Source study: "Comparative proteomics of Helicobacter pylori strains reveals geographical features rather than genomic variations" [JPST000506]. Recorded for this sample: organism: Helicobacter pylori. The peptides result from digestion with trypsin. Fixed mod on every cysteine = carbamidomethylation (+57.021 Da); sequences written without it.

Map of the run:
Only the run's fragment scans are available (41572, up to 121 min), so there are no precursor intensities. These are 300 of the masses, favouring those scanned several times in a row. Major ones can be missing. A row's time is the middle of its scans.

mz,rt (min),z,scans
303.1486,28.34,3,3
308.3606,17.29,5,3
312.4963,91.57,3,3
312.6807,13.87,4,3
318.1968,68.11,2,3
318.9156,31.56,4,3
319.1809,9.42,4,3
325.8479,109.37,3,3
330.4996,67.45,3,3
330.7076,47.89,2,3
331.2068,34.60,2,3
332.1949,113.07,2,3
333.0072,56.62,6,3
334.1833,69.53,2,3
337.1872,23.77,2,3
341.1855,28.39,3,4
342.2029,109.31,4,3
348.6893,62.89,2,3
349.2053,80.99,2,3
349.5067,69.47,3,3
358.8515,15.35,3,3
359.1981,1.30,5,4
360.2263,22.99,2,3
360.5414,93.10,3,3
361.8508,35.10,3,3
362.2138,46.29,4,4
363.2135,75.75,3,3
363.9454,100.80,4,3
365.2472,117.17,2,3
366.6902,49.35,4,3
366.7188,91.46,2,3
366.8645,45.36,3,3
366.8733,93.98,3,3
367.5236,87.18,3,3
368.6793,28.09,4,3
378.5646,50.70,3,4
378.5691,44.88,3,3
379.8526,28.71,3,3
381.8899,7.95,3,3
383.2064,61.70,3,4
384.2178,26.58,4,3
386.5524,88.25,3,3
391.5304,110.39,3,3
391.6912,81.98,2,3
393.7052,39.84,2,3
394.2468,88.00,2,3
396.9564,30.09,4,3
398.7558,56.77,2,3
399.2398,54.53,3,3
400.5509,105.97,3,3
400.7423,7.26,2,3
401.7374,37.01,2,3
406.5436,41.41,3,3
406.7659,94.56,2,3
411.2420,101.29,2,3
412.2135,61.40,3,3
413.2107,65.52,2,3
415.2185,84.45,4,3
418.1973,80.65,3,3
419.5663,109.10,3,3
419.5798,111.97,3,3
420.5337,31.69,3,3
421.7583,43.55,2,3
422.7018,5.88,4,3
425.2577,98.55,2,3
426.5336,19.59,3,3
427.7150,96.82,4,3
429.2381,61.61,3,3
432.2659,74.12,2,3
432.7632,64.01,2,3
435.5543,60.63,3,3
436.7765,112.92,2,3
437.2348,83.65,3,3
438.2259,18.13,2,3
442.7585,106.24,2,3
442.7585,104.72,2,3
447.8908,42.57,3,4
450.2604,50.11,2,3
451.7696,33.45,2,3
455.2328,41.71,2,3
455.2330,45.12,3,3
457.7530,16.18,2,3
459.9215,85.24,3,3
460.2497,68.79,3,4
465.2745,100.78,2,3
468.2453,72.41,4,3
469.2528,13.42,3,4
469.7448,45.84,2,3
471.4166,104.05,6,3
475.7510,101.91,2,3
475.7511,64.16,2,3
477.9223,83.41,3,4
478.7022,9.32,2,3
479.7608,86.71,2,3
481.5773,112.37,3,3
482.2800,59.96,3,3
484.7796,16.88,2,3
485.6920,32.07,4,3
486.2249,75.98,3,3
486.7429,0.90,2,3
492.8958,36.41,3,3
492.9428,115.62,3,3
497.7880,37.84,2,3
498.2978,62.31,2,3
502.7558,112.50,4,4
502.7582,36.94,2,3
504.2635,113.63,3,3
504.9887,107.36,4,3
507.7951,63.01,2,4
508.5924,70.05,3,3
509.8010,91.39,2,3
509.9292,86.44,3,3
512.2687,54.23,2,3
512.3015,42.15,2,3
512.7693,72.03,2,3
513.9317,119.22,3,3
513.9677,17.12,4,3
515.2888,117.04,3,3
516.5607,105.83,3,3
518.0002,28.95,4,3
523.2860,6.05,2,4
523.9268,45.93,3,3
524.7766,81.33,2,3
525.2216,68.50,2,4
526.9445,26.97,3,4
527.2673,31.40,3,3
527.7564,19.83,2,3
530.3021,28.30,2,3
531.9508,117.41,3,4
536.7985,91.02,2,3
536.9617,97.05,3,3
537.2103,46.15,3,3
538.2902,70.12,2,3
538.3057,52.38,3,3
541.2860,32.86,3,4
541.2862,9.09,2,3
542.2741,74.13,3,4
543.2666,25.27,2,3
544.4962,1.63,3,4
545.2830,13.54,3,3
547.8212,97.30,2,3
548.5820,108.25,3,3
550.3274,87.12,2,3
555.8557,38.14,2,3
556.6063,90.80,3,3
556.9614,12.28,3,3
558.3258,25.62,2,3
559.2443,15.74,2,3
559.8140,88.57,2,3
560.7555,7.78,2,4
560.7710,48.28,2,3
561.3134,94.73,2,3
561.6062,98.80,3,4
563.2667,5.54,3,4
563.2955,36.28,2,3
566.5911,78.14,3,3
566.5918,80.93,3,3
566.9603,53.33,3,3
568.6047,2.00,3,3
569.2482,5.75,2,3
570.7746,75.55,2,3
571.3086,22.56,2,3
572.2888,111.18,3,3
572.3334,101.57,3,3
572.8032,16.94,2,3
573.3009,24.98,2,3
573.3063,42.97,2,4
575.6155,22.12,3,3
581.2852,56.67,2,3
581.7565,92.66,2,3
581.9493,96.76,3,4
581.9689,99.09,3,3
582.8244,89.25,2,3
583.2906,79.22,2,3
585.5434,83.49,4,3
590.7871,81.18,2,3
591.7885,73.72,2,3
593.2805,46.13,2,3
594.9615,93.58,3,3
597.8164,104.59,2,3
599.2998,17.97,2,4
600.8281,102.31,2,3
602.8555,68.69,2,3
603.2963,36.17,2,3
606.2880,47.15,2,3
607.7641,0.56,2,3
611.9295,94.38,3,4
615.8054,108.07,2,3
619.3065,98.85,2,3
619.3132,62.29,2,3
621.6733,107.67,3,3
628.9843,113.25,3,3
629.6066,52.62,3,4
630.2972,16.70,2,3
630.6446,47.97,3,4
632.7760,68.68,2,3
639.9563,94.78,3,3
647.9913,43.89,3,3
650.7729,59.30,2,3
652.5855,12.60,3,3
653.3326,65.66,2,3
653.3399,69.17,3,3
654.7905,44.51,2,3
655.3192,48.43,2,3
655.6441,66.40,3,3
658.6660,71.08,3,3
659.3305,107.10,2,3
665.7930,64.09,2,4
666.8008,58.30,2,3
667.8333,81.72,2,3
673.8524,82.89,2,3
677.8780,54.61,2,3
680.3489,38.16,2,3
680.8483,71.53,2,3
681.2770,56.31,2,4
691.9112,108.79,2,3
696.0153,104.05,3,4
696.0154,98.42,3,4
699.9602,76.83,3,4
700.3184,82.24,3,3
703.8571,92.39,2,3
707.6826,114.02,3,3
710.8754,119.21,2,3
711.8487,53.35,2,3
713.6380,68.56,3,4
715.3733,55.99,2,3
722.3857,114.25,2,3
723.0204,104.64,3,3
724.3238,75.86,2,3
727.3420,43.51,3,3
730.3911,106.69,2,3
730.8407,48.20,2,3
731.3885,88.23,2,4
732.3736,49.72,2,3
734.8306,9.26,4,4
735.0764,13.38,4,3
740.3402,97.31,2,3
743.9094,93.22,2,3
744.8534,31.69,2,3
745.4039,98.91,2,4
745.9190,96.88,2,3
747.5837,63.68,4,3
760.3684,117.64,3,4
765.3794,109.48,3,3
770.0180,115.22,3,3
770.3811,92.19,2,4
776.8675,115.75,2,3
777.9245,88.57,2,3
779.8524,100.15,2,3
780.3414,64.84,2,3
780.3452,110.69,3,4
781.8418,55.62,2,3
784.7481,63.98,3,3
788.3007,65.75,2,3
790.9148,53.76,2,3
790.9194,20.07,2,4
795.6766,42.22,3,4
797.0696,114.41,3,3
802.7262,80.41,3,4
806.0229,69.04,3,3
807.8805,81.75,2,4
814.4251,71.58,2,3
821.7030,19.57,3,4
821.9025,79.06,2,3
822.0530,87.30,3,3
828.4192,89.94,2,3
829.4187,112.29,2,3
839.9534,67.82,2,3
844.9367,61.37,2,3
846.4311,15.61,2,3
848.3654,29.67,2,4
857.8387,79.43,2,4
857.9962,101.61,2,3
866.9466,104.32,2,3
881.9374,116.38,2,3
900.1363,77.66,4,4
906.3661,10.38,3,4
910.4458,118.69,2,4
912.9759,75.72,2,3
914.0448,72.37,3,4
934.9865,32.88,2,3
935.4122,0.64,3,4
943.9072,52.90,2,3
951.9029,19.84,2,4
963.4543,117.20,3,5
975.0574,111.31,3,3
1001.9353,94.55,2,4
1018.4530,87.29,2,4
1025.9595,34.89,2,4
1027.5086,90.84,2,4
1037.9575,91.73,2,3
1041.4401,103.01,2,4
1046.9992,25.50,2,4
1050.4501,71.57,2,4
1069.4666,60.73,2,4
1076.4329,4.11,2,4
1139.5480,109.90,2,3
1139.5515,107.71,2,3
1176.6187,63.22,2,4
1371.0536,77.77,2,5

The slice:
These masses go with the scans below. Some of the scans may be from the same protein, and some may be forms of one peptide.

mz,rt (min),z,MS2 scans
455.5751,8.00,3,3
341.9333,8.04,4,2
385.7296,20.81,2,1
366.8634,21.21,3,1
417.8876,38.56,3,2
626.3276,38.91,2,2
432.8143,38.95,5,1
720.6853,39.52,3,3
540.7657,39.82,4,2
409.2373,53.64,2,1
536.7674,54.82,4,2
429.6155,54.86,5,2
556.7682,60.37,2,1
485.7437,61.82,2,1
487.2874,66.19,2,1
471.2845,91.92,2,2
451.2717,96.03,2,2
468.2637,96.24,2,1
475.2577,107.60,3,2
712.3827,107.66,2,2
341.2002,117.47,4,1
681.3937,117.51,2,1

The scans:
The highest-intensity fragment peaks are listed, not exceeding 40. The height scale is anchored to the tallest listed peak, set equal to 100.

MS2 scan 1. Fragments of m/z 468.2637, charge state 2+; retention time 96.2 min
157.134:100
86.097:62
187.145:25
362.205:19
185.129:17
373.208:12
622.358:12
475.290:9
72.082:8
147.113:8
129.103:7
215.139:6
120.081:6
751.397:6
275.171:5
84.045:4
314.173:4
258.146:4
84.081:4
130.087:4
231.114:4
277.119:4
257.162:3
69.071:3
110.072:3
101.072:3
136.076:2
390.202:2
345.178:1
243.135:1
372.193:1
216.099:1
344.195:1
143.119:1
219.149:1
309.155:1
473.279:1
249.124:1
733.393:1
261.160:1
Call: AIEFLSQK 0.99
Source protein: Carbon-nitrogen hydrolase family protein (EC547_05010, A0AB37UZ00)
Fragment matches: [(84.045, "imm E-H2O"), (84.081, "imm K-NH3"), (86.097, "imm L/I"), (101.072, "imm Q"), (120.081, "imm F"), (129.103, "y1-H2O"), (130.087, "y1-NH3"), (147.113, "y1"), (157.134, "a2"), (185.129, "b2"), (215.139, "int(IE-CO)"), (216.099, "int(SQ)"), (243.135, "int(IE)"), (249.124, "int(EF-CO)"), (257.162, "y2-H2O"), (258.146, "y2-NH3"), (261.160, "int(FL)"), (275.171, "y2"), (277.119, "int(EF)"), (314.173, "b3"), (344.195, "y3-H2O"), (345.178, "y3-NH3"), (362.205, "y3"), (372.193, "int(IEF-H2O)"), (390.202, "int(IEF)"), (475.290, "y4"), (622.358, "y5"), (733.393, "y6-H2O"), (751.397, "y6")]

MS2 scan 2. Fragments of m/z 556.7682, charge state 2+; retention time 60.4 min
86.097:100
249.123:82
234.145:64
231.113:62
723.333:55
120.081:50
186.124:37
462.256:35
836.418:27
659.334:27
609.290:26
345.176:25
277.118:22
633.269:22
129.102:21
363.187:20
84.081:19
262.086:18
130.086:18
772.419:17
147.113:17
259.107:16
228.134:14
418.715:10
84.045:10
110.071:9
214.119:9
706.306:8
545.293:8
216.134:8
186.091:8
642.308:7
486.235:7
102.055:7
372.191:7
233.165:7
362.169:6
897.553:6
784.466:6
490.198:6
Call: EFLNM[Oxidation]VESK 0.99
Source protein: Threonine--tRNA ligase (thrS, P56071)
Fragment matches: [(84.045, "imm E-H2O"), (84.081, "imm K-NH3"), (86.097, "imm L/I"), (102.055, "a1"), (120.081, "imm F"), (129.102, "y1-H2O"), (130.086, "y1-NH3"), (147.113, "y1"), (216.134, "y2-H2O"), (228.134, "int(LN)"), (234.145, "y2"), (249.123, "a2"), (259.107, "b2-H2O"), (262.086, "int(NM[Oxidation])"), (277.118, "b2"), (345.176, "y3-H2O"), (362.169, "y6++"), (363.187, "y3"), (372.191, "b3-H2O"), (418.715, "y7++"), (462.256, "y4"), (486.235, "b4-H2O"), (490.198, "int(NM[Oxidation]VE)"), (545.293, "y5-CH4SO"), (609.290, "y5"), (633.269, "b5-H2O"), (659.334, "y6-CH4SO"), (706.306, "y6-NH3"), (723.333, "y6"), (772.419, "y7-CH4SO"), (836.418, "y7")]

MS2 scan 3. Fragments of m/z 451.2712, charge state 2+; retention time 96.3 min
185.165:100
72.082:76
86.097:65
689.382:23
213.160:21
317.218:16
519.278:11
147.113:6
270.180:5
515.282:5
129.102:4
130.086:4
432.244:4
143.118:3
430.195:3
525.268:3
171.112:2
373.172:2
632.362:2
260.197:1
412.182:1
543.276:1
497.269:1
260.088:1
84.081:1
Call: VLGLSDGIK 0.99
Source protein: Threonine--tRNA ligase (thrS, P56071)
Fragment matches: [(72.082, "imm V"), (84.081, "imm K-NH3"), (86.097, "imm L/I"), (129.102, "y1-H2O"), (130.086, "y1-NH3"), (143.118, "int(LG-CO)"), (147.113, "y1"), (171.112, "int(LG)"), (185.165, "a2"), (213.160, "b2"), (260.088, "int(SDG)"), (260.197, "y2"), (270.180, "b3"), (317.218, "y3"), (373.172, "int(GLSD)"), (432.244, "y4"), (519.278, "y5"), (632.362, "y6"), (689.382, "y7")]

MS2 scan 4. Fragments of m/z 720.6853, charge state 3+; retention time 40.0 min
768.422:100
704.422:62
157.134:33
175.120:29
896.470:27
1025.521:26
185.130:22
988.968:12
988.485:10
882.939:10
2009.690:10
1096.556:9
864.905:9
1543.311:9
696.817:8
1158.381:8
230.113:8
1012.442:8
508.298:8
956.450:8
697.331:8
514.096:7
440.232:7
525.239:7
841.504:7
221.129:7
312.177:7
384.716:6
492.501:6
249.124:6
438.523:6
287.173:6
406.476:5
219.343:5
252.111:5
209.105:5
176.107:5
Call: LAFTNEHNHAEQPVM[Oxidation]IHR 0.90
Source protein: a variant or close relative of Threonine--tRNA ligase (thrS, P56071)
Fragment matches: [(157.134, "a2"), (175.120, "y1"), (185.130, "b2"), (209.105, "int(HA)"), (221.129, "int(FT-CO)"), (249.124, "int(FT)"), (252.111, "int(HN)"), (312.177, "y2"), (384.716, "y6++"), (440.232, "y7-NH3++"), (508.298, "y4-CH4SO"), (696.817, "b12++"), (704.422, "y6-CH4SO"), (768.422, "y6"), (896.470, "y7"), (1025.521, "y8"), (1096.556, "y9")]

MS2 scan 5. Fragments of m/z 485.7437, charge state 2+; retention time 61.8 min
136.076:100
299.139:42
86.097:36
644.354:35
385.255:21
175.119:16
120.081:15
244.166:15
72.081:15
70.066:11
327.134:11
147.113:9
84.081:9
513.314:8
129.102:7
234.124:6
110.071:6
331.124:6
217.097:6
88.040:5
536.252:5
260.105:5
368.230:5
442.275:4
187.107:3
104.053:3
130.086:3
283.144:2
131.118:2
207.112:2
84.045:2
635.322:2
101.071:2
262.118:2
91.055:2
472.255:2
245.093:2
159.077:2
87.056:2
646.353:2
Call: YYMQPLR 0.95
Source protein: Probable L-asparaginase (ansA, O25424)
Fragment matches: [(70.066, "imm P"), (84.045, "imm Q-NH3"), (86.097, "imm L/I"), (101.071, "imm Q"), (104.053, "imm M"), (136.076, "imm Y"), (175.119, "y1"), (260.105, "int(MQ)"), (299.139, "a2"), (327.134, "b2"), (368.230, "y3-NH3"), (385.255, "y3"), (513.314, "y4"), (644.354, "y5")]

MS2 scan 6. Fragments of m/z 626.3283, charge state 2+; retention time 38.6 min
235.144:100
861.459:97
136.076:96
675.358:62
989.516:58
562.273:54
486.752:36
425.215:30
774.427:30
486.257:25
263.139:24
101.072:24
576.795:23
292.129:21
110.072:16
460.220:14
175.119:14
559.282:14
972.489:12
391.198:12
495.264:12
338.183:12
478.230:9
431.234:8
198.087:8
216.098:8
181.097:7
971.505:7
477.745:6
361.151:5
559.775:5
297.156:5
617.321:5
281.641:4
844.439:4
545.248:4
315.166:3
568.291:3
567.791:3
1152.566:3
Call: VYQSVLHSYR 0.99
Source protein: a variant or close relative of Threonine--tRNA ligase (thrS, P56071)
Fragment matches: [(101.072, "imm Q"), (110.072, "imm H"), (136.076, "imm Y"), (175.119, "y1"), (198.087, "int(QS-H2O)"), (216.098, "int(QS)"), (235.144, "a2"), (263.139, "b2"), (292.129, "int(YQ)"), (297.156, "int(QSV-H2O)"), (315.166, "int(QSV)"), (338.183, "y2"), (391.198, "b3"), (425.215, "y3"), (431.234, "y7++"), (460.220, "b4-H2O"), (478.230, "b4"), (486.257, "y8-H2O++"), (486.752, "y8-NH3++"), (495.264, "y8++"), (545.248, "y4-NH3"), (562.273, "y4"), (567.791, "y9-H2O++"), (568.291, "y9-H2O++ iso1"), (576.795, "y9++"), (617.321, "p-H2O++"), (675.358, "y5"), (774.427, "y6"), (844.439, "y7-NH3"), (861.459, "y7"), (971.505, "y8-H2O"), (972.489, "y8-NH3"), (989.516, "y8")]

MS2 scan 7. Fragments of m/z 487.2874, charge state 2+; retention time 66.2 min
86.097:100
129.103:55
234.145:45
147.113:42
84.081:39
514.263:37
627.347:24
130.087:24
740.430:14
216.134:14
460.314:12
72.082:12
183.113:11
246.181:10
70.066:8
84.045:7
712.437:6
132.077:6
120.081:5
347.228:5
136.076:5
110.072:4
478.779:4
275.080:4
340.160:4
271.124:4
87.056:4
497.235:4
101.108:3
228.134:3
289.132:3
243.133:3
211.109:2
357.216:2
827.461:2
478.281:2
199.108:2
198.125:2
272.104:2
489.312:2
Call: RIEDLLSK 0.98
Source protein: a variant or close relative of Threonine--tRNA ligase (thrS, P56071)
Fragment matches: [(84.045, "imm E-H2O"), (84.081, "imm K-NH3"), (86.097, "imm L/I"), (101.108, "imm K"), (129.103, "y1-H2O"), (130.087, "y1-NH3"), (147.113, "y1"), (216.134, "y2-H2O"), (234.145, "y2"), (243.133, "int(IE)"), (347.228, "y3"), (460.314, "y4"), (478.281, "p-H2O++"), (478.779, "p-NH3++"), (497.235, "b4-NH3"), (514.263, "b4"), (627.347, "b5"), (712.437, "a6"), (740.430, "b6"), (827.461, "b7")]

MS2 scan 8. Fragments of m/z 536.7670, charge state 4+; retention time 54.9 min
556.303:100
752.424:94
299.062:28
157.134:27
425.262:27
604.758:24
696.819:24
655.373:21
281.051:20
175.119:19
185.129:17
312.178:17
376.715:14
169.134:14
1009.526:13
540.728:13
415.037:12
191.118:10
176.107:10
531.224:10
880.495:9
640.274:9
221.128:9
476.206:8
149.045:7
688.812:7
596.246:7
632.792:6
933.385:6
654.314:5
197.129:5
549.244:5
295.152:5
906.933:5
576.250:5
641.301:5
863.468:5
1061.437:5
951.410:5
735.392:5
Compared with scan 4, this peptide measures about 16.00 Da lighter. Shared peaks include scan 4's b2, b12++, y1 and y2. Shifted by that mass, divided by the ion's charge: that scan's y6 to 752.424, y6++ to 376.715, y8 to 1009.526.
Call: LAFTNEHNHAEQPVMIHR 0.99
Source protein: a variant or close relative of Threonine--tRNA ligase (thrS, P56071)
Fragment matches: [(157.134, "a2"), (169.134, "int(PV-CO)"), (175.119, "y1"), (185.129, "b2"), (197.129, "int(PV)"), (295.152, "y2-NH3"), (312.178, "y2"), (376.715, "y6++"), (425.262, "y3"), (556.303, "y4"), (632.792, "b11++"), (655.373, "y5"), (696.819, "b12++"), (735.392, "y6-NH3"), (752.424, "y6"), (906.933, "y15++"), (1009.526, "y8")]

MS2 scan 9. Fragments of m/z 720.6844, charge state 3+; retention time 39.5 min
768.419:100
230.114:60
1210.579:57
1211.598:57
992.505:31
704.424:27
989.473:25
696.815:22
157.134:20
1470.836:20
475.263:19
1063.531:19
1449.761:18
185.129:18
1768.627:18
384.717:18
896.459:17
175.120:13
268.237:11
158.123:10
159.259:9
The same precursor as scan 4. The peaks in common include that scan's b2, b12++, y1, y6, y6++ and y7.
Call: LAFTNEHNHAEQPVM[Oxidation]IHR 0.60
Source protein: a variant or close relative of Threonine--tRNA ligase (thrS, P56071), if the peptide is right
Fragment matches: [(157.134, "a2"), (175.120, "y1"), (185.129, "b2"), (384.717, "y6++"), (696.815, "b12++"), (704.424, "y6-CH4SO"), (768.419, "y6"), (896.459, "y7")]

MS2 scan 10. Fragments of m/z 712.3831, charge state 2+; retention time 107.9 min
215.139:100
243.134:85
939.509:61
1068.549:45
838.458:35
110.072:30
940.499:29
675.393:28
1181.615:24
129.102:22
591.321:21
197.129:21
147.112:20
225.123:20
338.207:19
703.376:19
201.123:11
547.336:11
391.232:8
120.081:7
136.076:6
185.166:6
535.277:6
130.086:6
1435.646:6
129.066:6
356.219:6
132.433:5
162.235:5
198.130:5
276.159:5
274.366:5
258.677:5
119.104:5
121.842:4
Call: ELLETYQRPFK 0.99
Source protein: Uncharacterized protein HP_0495 (HP_0495, O25237) (or a close relative)
Fragment matches: [(120.081, "imm F"), (129.102, "y1-H2O"), (130.086, "y1-NH3"), (136.076, "imm Y"), (147.112, "y1"), (215.139, "a2"), (225.123, "b2-H2O"), (243.134, "b2"), (356.219, "b3"), (391.232, "y3"), (547.336, "y4"), (591.321, "y9++"), (675.393, "y5"), (703.376, "p-H2O++"), (838.458, "y6"), (939.509, "y7"), (1068.549, "y8")]

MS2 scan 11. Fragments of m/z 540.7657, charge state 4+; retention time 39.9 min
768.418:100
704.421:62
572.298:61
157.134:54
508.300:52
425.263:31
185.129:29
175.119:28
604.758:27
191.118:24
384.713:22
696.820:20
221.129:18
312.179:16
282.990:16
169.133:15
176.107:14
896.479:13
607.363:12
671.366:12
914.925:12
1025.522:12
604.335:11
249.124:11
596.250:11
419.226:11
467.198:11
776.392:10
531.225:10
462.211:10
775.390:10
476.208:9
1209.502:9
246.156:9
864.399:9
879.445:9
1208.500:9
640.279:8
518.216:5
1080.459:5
Same neutral mass as scan 4, at another charge and at about the same time. The peaks in common include that scan's b2, b12++, y1, y2, y6, y6++, y7 and y8.
Call: LAFTNEHNHAEQPVM[Oxidation]IHR 0.99
Source protein: a variant or close relative of Threonine--tRNA ligase (thrS, P56071)
Fragment matches: [(157.134, "a2"), (175.119, "y1"), (185.129, "b2"), (221.129, "int(FT-CO)"), (249.124, "int(FT)"), (312.179, "y2"), (384.713, "y6++"), (425.263, "y3"), (508.300, "y4-CH4SO"), (572.298, "y4"), (671.366, "y5"), (696.820, "b12++"), (704.421, "y6-CH4SO"), (768.418, "y6"), (864.399, "y14++"), (879.445, "y7-NH3"), (896.479, "y7"), (914.925, "y15++"), (1025.522, "y8")]

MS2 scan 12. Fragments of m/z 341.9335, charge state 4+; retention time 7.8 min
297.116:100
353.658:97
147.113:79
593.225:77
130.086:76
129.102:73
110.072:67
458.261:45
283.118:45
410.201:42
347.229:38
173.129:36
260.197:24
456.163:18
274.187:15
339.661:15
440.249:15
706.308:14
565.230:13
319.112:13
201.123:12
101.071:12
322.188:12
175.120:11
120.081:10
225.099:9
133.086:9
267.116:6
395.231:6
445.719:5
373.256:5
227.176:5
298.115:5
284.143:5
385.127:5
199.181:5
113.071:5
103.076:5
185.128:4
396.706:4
Call: HSCAHLLAQSLK 0.99
Source protein: Threonine--tRNA ligase (thrS, P56071)
Fragment matches: [(101.071, "imm Q"), (110.072, "imm H"), (129.102, "y1-H2O"), (130.086, "y1-NH3"), (147.113, "y1"), (173.129, "int(SL-CO)"), (185.128, "int(LA)"), (199.181, "int(LL-CO)"), (201.123, "int(SL)"), (225.099, "b2"), (227.176, "int(LL)"), (260.197, "y2"), (297.116, "b5++"), (322.188, "int(AHL)"), (347.229, "y3"), (353.658, "b6++"), (385.127, "b3"), (410.201, "b7++"), (445.719, "b8++"), (456.163, "b4"), (458.261, "y4-NH3"), (565.230, "a5"), (593.225, "b5"), (706.308, "b6")]

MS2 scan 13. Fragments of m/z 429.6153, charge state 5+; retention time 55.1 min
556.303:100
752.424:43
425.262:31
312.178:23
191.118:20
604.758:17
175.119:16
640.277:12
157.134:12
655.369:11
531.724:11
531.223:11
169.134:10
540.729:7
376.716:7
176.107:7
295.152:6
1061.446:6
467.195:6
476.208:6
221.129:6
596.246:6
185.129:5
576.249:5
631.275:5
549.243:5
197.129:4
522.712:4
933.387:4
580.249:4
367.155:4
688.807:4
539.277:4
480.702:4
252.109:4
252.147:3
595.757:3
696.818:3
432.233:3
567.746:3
The same neutral mass as scan 8, at another charge and at about the same time. Recurring here: that scan's b12++, y1, y2, y3, y4, y5, y6 and y6++.
Call: LAFTNEHNHAEQPVMIHR 0.90
Source protein: a variant or close relative of Threonine--tRNA ligase (thrS, P56071)
Fragment matches: [(157.134, "a2"), (169.134, "int(PV-CO)"), (175.119, "y1"), (185.129, "b2"), (197.129, "int(PV)"), (252.109, "int(HN)"), (295.152, "y2-NH3"), (312.178, "y2"), (376.716, "y6++"), (425.262, "y3"), (432.233, "y7-NH3++"), (539.277, "y4-NH3"), (556.303, "y4"), (655.369, "y5"), (696.818, "b12++"), (752.424, "y6")]

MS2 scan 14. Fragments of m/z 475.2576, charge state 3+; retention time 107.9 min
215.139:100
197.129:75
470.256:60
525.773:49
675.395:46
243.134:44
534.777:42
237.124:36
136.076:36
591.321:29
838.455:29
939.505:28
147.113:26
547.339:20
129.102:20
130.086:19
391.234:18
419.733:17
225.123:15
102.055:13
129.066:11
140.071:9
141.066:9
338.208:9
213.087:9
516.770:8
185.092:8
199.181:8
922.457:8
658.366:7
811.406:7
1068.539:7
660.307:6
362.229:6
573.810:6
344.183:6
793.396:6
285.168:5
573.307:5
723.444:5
Same neutral mass as scan 10, in a different charge state and at about the same time. Recurring here: scan 10's y1, y3, y4, y5, y6, y7, y8 and y9++.
Call: ELLETYQRPFK 0.99
Source protein: Uncharacterized protein HP_0495 (HP_0495, O25237) (or a close relative)
Fragment matches: [(102.055, "a1"), (129.102, "y1-H2O"), (130.086, "y1-NH3"), (136.076, "imm Y"), (147.113, "y1"), (215.139, "a2"), (225.123, "b2-H2O"), (243.134, "b2"), (285.168, "int(QR)"), (338.208, "b3-H2O"), (344.183, "int(LET)"), (391.234, "y3"), (419.733, "y6++"), (470.256, "y7++"), (525.773, "y8-H2O++"), (534.777, "y8++"), (547.339, "y4"), (591.321, "y9++"), (658.366, "y5-NH3"), (675.395, "y5"), (838.455, "y6"), (939.505, "y7"), (1068.539, "y8")]

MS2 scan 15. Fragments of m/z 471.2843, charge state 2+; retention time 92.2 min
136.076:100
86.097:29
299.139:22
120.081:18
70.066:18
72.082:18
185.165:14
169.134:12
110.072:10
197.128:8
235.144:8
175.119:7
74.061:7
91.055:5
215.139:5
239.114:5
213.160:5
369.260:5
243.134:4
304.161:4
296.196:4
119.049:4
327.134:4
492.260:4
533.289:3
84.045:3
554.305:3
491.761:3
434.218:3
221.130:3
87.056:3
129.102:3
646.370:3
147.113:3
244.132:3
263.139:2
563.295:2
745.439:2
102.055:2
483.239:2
Call: PVVLVGAMR 0.80
Source protein: Probable L-asparaginase (ansA, O25424), if the peptide is right
Fragment matches: [(70.066, "imm P"), (72.082, "imm V"), (86.097, "imm L/I"), (169.134, "a2"), (175.119, "y1"), (197.128, "b2"), (296.196, "b3"), (434.218, "y4"), (533.289, "y5"), (646.370, "y6"), (745.439, "y7")]

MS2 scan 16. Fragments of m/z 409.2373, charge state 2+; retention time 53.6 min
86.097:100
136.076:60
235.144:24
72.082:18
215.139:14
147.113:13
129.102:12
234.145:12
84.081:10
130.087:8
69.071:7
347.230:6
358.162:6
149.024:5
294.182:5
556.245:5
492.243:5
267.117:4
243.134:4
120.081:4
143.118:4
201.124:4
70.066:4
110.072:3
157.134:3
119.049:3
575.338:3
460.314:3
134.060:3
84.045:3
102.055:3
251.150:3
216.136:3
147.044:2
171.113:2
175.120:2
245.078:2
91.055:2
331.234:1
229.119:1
Compared with scan 7, the neutral mass is about 156.10 Da lighter. The peaks in common include that scan's y1, y2, y3 and y4. Shifted by that mass: scan 7's b4 to 358.162 (b3 here).
Call: IEDLLSK 0.99
Source protein: a variant or close relative of Threonine--tRNA ligase (thrS, P56071)
Fragment matches: [(84.045, "imm E-H2O"), (84.081, "imm K-NH3"), (86.097, "imm L/I"), (102.055, "imm E"), (129.102, "y1-H2O"), (130.087, "y1-NH3"), (147.113, "y1"), (201.124, "int(LS)"), (215.139, "a2"), (216.136, "y2-H2O"), (229.119, "int(DL)"), (234.145, "y2"), (243.134, "b2"), (245.078, "int(ED)"), (347.230, "y3"), (358.162, "b3"), (460.314, "y4"), (575.338, "y5")]

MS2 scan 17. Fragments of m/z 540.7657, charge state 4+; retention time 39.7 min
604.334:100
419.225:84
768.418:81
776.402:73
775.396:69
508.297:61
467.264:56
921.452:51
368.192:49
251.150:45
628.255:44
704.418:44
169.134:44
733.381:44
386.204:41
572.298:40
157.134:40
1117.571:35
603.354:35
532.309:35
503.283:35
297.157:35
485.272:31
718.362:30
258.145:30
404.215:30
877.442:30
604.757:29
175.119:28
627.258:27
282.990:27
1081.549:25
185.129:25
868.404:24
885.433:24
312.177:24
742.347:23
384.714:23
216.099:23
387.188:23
The same precursor as scan 11 and at about the same time. Recurring here: scan 11's b2, y1, y2, y4, y6 and y6++.
Call: LAFTNEHNHAEQPVM[Oxidation]IHR 0.90
Source protein: a variant or close relative of Threonine--tRNA ligase (thrS, P56071)
Fragment matches: [(157.134, "a2"), (175.119, "y1"), (185.129, "b2"), (312.177, "y2"), (384.714, "y6++"), (508.297, "y4-CH4SO"), (572.298, "y4"), (704.418, "y6-CH4SO"), (768.418, "y6"), (868.404, "b15++")]
Apparently also in the isolation window: LHSECLTGDALGSQK [z=3] - b2 251.150, y4 419.225, y5 532.309, b5 627.258, y8 775.396

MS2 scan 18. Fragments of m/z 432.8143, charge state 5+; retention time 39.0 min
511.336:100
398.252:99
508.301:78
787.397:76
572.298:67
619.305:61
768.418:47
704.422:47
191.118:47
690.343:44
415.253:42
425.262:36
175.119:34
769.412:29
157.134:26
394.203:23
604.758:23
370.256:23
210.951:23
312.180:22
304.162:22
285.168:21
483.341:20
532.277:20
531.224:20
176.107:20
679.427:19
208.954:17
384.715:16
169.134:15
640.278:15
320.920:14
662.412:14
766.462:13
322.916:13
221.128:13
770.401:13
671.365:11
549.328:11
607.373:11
The same neutral mass as scan 4, in a different charge state. Recurring here: that scan's y1, y2, y6 and y6++.
Call: LAFTNEHNHAEQPVM[Oxidation]IHR 0.90
Source protein: a variant or close relative of Threonine--tRNA ligase (thrS, P56071)
Fragment matches: [(157.134, "a2"), (175.119, "y1"), (312.180, "y2"), (384.715, "y6++"), (425.262, "y3"), (508.301, "y4-CH4SO"), (572.298, "y4"), (607.373, "y5-CH4SO"), (671.365, "y5"), (704.422, "y6-CH4SO"), (768.418, "y6")]

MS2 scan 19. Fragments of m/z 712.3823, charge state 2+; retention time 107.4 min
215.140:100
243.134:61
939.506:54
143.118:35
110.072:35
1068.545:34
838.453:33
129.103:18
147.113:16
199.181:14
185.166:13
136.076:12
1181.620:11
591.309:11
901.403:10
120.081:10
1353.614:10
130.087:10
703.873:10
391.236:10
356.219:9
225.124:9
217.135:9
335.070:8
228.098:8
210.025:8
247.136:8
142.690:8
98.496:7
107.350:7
Same neutral mass as scan 14, at another charge and at about the same time. Shared peaks include that scan's b2, y1, y3, y6, y7, y8 and y9++.
Call: ELLETYQRPFK 0.99
Source protein: Uncharacterized protein HP_0495 (HP_0495, O25237) (or a close relative)
Fragment matches: [(120.081, "imm F"), (129.103, "y1-H2O"), (130.087, "y1-NH3"), (136.076, "imm Y"), (147.113, "y1"), (215.140, "a2"), (225.124, "b2-H2O"), (243.134, "b2"), (356.219, "b3"), (391.236, "y3"), (591.309, "y9++"), (703.873, "p-NH3++"), (838.453, "y6"), (939.506, "y7"), (1068.545, "y8"), (1181.620, "y9")]

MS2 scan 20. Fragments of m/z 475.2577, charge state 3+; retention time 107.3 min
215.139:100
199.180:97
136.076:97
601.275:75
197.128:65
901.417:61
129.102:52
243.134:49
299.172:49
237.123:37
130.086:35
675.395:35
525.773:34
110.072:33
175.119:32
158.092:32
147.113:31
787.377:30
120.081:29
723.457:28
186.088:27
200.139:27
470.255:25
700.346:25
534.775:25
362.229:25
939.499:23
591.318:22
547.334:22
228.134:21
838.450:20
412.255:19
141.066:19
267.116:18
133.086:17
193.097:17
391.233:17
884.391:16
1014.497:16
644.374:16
Same precursor as scan 14. The peaks in common include scan 14's y3, y4, y5, y6, y7, y7++, y8++ and y9++.
Call: ELLETYQRPFK 0.99
Source protein: Uncharacterized protein HP_0495 (HP_0495, O25237) (or a close relative)
Fragment matches: [(120.081, "imm F"), (129.102, "y1-H2O"), (130.086, "y1-NH3"), (136.076, "imm Y"), (147.113, "y1"), (215.139, "a2"), (243.134, "b2"), (391.233, "y3"), (470.255, "y7++"), (525.773, "y8-H2O++"), (534.775, "y8++"), (547.334, "y4"), (591.318, "y9++"), (675.395, "y5"), (838.450, "y6"), (939.499, "y7")]

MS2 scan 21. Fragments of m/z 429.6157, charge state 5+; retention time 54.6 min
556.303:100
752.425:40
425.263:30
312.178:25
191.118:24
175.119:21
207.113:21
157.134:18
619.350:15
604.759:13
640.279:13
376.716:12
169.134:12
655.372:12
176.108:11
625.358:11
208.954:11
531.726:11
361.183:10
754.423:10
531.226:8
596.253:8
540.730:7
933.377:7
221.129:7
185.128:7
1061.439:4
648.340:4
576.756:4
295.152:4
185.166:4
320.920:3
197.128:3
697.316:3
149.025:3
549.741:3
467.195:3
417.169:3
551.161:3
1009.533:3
The same precursor as scan 13. Recurring here: scan 13's b2, y1, y2, y3, y4, y5, y6 and y6++.
Call: LAFTNEHNHAEQPVMIHR 0.90
Source protein: a variant or close relative of Threonine--tRNA ligase (thrS, P56071)
Fragment matches: [(157.134, "a2"), (169.134, "int(PV-CO)"), (175.119, "y1"), (185.128, "b2"), (197.128, "int(PV)"), (295.152, "y2-NH3"), (312.178, "y2"), (376.716, "y6++"), (425.263, "y3"), (556.303, "y4"), (655.372, "y5"), (752.425, "y6"), (1009.533, "y8")]

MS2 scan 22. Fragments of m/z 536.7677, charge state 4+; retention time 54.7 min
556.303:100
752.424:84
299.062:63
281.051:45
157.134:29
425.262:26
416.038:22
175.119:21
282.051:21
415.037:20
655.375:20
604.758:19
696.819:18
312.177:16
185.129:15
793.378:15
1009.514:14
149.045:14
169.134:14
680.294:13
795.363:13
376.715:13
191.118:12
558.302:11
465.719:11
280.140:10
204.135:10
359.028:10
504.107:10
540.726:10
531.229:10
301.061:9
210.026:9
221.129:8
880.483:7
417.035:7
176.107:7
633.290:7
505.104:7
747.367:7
Same neutral mass as scan 21, at another charge and at about the same time. Recurring here: that scan's b2, y1, y2, y3, y4, y5, y6 and y6++.
Call: LAFTNEHNHAEQPVMIHR 0.99
Source protein: a variant or close relative of Threonine--tRNA ligase (thrS, P56071)
Fragment matches: [(157.134, "a2"), (175.119, "y1"), (185.129, "b2"), (312.177, "y2"), (376.715, "y6++"), (425.262, "y3"), (556.303, "y4"), (655.375, "y5"), (696.819, "b12++"), (752.424, "y6"), (880.483, "y7")]

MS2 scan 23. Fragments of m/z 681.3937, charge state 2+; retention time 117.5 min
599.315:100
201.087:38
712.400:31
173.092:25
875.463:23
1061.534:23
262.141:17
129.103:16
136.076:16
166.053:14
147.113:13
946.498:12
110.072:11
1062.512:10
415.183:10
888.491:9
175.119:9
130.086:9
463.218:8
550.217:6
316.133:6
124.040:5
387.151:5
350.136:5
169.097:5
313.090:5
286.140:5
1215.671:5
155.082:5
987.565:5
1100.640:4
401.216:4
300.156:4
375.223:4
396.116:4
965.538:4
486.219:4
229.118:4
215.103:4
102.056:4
Call: KRDIFVEVLDK 0.90
Source protein: Threonine--tRNA ligase (thrS, P56071)
Fragment matches: [(102.056, "imm E"), (129.103, "y1-H2O"), (130.086, "y1-NH3"), (147.113, "y1"), (262.141, "y2"), (375.223, "y3"), (888.491, "b7"), (987.565, "b8"), (1100.640, "b9"), (1215.671, "b10")]

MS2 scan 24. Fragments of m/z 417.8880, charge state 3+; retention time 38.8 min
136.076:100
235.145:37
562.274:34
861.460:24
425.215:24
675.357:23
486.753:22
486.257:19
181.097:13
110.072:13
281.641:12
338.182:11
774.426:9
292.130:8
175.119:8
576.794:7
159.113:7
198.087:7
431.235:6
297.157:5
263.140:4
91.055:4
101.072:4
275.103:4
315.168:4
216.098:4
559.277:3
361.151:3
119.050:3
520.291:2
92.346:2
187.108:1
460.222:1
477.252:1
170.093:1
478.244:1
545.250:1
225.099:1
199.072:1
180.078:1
The same neutral mass as scan 6, at another charge and at about the same time. Shared peaks include scan 6's y2, y3, y4, y5, y6, y7, y7++ and y9++.
Call: VYQSVLHSYR 0.99
Source protein: a variant or close relative of Threonine--tRNA ligase (thrS, P56071)
Fragment matches: [(101.072, "imm Q"), (110.072, "imm H"), (136.076, "imm Y"), (159.113, "int(SV-CO)"), (175.119, "y1"), (187.108, "int(SV)"), (198.087, "int(QS-H2O)"), (216.098, "int(QS)"), (225.099, "int(HS)"), (235.145, "a2"), (263.140, "b2"), (281.641, "y4++"), (292.130, "int(YQ)"), (297.157, "int(QSV-H2O)"), (315.168, "int(QSV)"), (338.182, "y2"), (425.215, "y3"), (431.235, "y7++"), (460.222, "b4-H2O"), (486.257, "y8-H2O++"), (486.753, "y8-NH3++"), (545.250, "y4-NH3"), (562.274, "y4"), (576.794, "y9++"), (675.357, "y5"), (774.426, "y6"), (861.460, "y7")]

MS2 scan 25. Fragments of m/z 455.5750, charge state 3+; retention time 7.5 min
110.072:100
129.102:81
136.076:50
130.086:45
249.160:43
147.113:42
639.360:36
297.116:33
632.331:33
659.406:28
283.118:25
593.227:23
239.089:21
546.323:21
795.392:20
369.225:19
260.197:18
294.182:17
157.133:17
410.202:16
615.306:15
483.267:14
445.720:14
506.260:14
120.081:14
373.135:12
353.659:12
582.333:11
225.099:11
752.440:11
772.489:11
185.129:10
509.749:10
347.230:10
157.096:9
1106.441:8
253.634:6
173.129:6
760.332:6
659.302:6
Same neutral mass as scan 12, in a different charge state and at about the same time. The peaks in common include that scan's b5, b5++, b6++, b7++, b8++, y1, y2 and y3.
Call: HSCAHLLAQSLK 0.99
Source protein: Threonine--tRNA ligase (thrS, P56071)
Fragment matches: [(110.072, "imm H"), (129.102, "y1-H2O"), (130.086, "y1-NH3"), (147.113, "y1"), (157.133, "int(LA-CO)"), (185.129, "int(LA)"), (225.099, "b2"), (260.197, "y2"), (297.116, "b5++"), (347.230, "y3"), (353.659, "b6++"), (410.202, "b7++"), (445.720, "b8++"), (509.749, "b9++"), (546.323, "y5"), (593.227, "b5"), (659.406, "y6"), (772.489, "y7")]

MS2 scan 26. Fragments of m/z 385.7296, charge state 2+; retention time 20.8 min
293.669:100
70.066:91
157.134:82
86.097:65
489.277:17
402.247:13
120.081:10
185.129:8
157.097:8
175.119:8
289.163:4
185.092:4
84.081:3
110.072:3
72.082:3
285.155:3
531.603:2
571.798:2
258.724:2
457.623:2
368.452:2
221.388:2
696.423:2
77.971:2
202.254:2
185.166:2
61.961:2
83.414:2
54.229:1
Call: AIPSLNR 0.98
Source protein: Probable L-asparaginase (ansA, O25424)
Fragment matches: [(70.066, "imm P"), (86.097, "imm L/I"), (157.097, "int(PS-CO)"), (157.134, "a2"), (175.119, "y1"), (185.092, "int(PS)"), (185.129, "b2"), (285.155, "y5-NH3++"), (289.163, "y2"), (293.669, "y5++"), (402.247, "y3"), (489.277, "y4")]

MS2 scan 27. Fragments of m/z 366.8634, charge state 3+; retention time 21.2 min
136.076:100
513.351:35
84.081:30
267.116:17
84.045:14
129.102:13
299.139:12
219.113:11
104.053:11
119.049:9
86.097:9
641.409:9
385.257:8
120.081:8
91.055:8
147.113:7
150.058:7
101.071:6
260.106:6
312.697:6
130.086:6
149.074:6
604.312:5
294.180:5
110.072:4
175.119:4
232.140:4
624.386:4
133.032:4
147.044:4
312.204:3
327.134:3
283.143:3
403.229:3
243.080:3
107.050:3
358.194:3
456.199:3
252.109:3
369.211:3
Relative to scan 5, the neutral mass is about 128.10 Da heavier. Recurring here: scan 5's b2. Moved by the same mass: that scan's y3 to 513.351 (y4 here), y4 to 641.409 (y5 here).
Call: YYMQPLRK 0.99
Source protein: Probable L-asparaginase (ansA, O25424)
Fragment matches: [(84.045, "imm Q-NH3"), (84.081, "imm K-NH3"), (86.097, "imm L/I"), (101.071, "imm Q"), (104.053, "imm M"), (129.102, "y1-H2O"), (130.086, "y1-NH3"), (136.076, "imm Y"), (147.113, "y1"), (260.106, "int(MQ)"), (299.139, "a2"), (312.697, "y5-NH3++"), (327.134, "b2"), (513.351, "y4"), (624.386, "y5-NH3"), (641.409, "y5")]

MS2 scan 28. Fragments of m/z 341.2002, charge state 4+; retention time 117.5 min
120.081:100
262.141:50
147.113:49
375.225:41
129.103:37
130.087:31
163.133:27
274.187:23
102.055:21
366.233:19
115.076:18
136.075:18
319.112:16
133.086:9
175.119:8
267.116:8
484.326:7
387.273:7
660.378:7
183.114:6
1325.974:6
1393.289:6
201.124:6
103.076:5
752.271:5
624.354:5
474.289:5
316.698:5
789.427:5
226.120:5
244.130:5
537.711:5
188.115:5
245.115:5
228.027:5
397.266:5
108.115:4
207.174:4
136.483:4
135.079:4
Same neutral mass as scan 23, at another charge and at about the same time. Recurring here: scan 23's y1, y2 and y3.
Call: KRDIFVEVLDK 0.99
Source protein: Threonine--tRNA ligase (thrS, P56071)
Fragment matches: [(102.055, "imm E"), (120.081, "imm F"), (129.103, "y1-H2O"), (130.087, "y1-NH3"), (147.113, "y1"), (188.115, "y3++"), (244.130, "y2-H2O"), (245.115, "y2-NH3"), (262.141, "y2"), (375.225, "y3"), (474.289, "y4"), (660.378, "b5")]

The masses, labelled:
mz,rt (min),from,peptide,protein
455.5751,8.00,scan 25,HSCAHLLAQSLK,thrS
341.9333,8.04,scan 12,HSCAHLLAQSLK,thrS
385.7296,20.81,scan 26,AIPSLNR,ansA
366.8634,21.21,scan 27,YYMQPLRK,ansA
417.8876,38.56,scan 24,VYQSVLHSYR,a variant or close relative of thrS
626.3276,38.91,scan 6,VYQSVLHSYR,a variant or close relative of thrS
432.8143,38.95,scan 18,LAFTNEHNHAEQPVM[Oxidation]IHR,a variant or close relative of thrS
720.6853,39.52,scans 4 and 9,LAFTNEHNHAEQPVM[Oxidation]IHR,a variant or close relative of thrS
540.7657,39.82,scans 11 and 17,LAFTNEHNHAEQPVM[Oxidation]IHR,a variant or close relative of thrS
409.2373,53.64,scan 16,IEDLLSK,a variant or close relative of thrS
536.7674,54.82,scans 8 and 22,LAFTNEHNHAEQPVMIHR,a variant or close relative of thrS
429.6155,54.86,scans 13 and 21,LAFTNEHNHAEQPVMIHR,a variant or close relative of thrS
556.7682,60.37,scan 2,EFLNM[Oxidation]VESK,thrS
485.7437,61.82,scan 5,YYMQPLR,ansA
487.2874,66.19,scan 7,RIEDLLSK,a variant or close relative of thrS
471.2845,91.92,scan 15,PVVLVGAMR (uncertain),"ansA, if the peptide is right"
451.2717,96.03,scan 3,VLGLSDGIK,thrS
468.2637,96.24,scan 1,AIEFLSQK,Carbon-nitrogen hydrolase family protein (A0AB37UZ00)
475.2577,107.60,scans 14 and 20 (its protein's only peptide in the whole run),ELLETYQRPFK,HP_0495 (or a close relative) (rests on one peptide)
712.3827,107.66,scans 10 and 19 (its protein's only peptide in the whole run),ELLETYQRPFK,HP_0495 (or a close relative) (rests on one peptide)
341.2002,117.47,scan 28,KRDIFVEVLDK,thrS
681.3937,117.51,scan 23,KRDIFVEVLDK,thrS

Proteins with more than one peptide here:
- Scans 2, 3, 4, 6, 7, 8, 11, 12, 13, 16, 17, 18, 21, 22, 23, 24, 25 and 28: 8 peptides of Threonine--tRNA ligase (thrS, P56071) or of its close relatives. Scan 9 may belong here too.
- Scans 5, 26 and 27: 3 peptides of Probable L-asparaginase (ansA, O25424). These scans cover residues 42-48 and 195-202 of its 330 residues. Scan 15 may belong here too.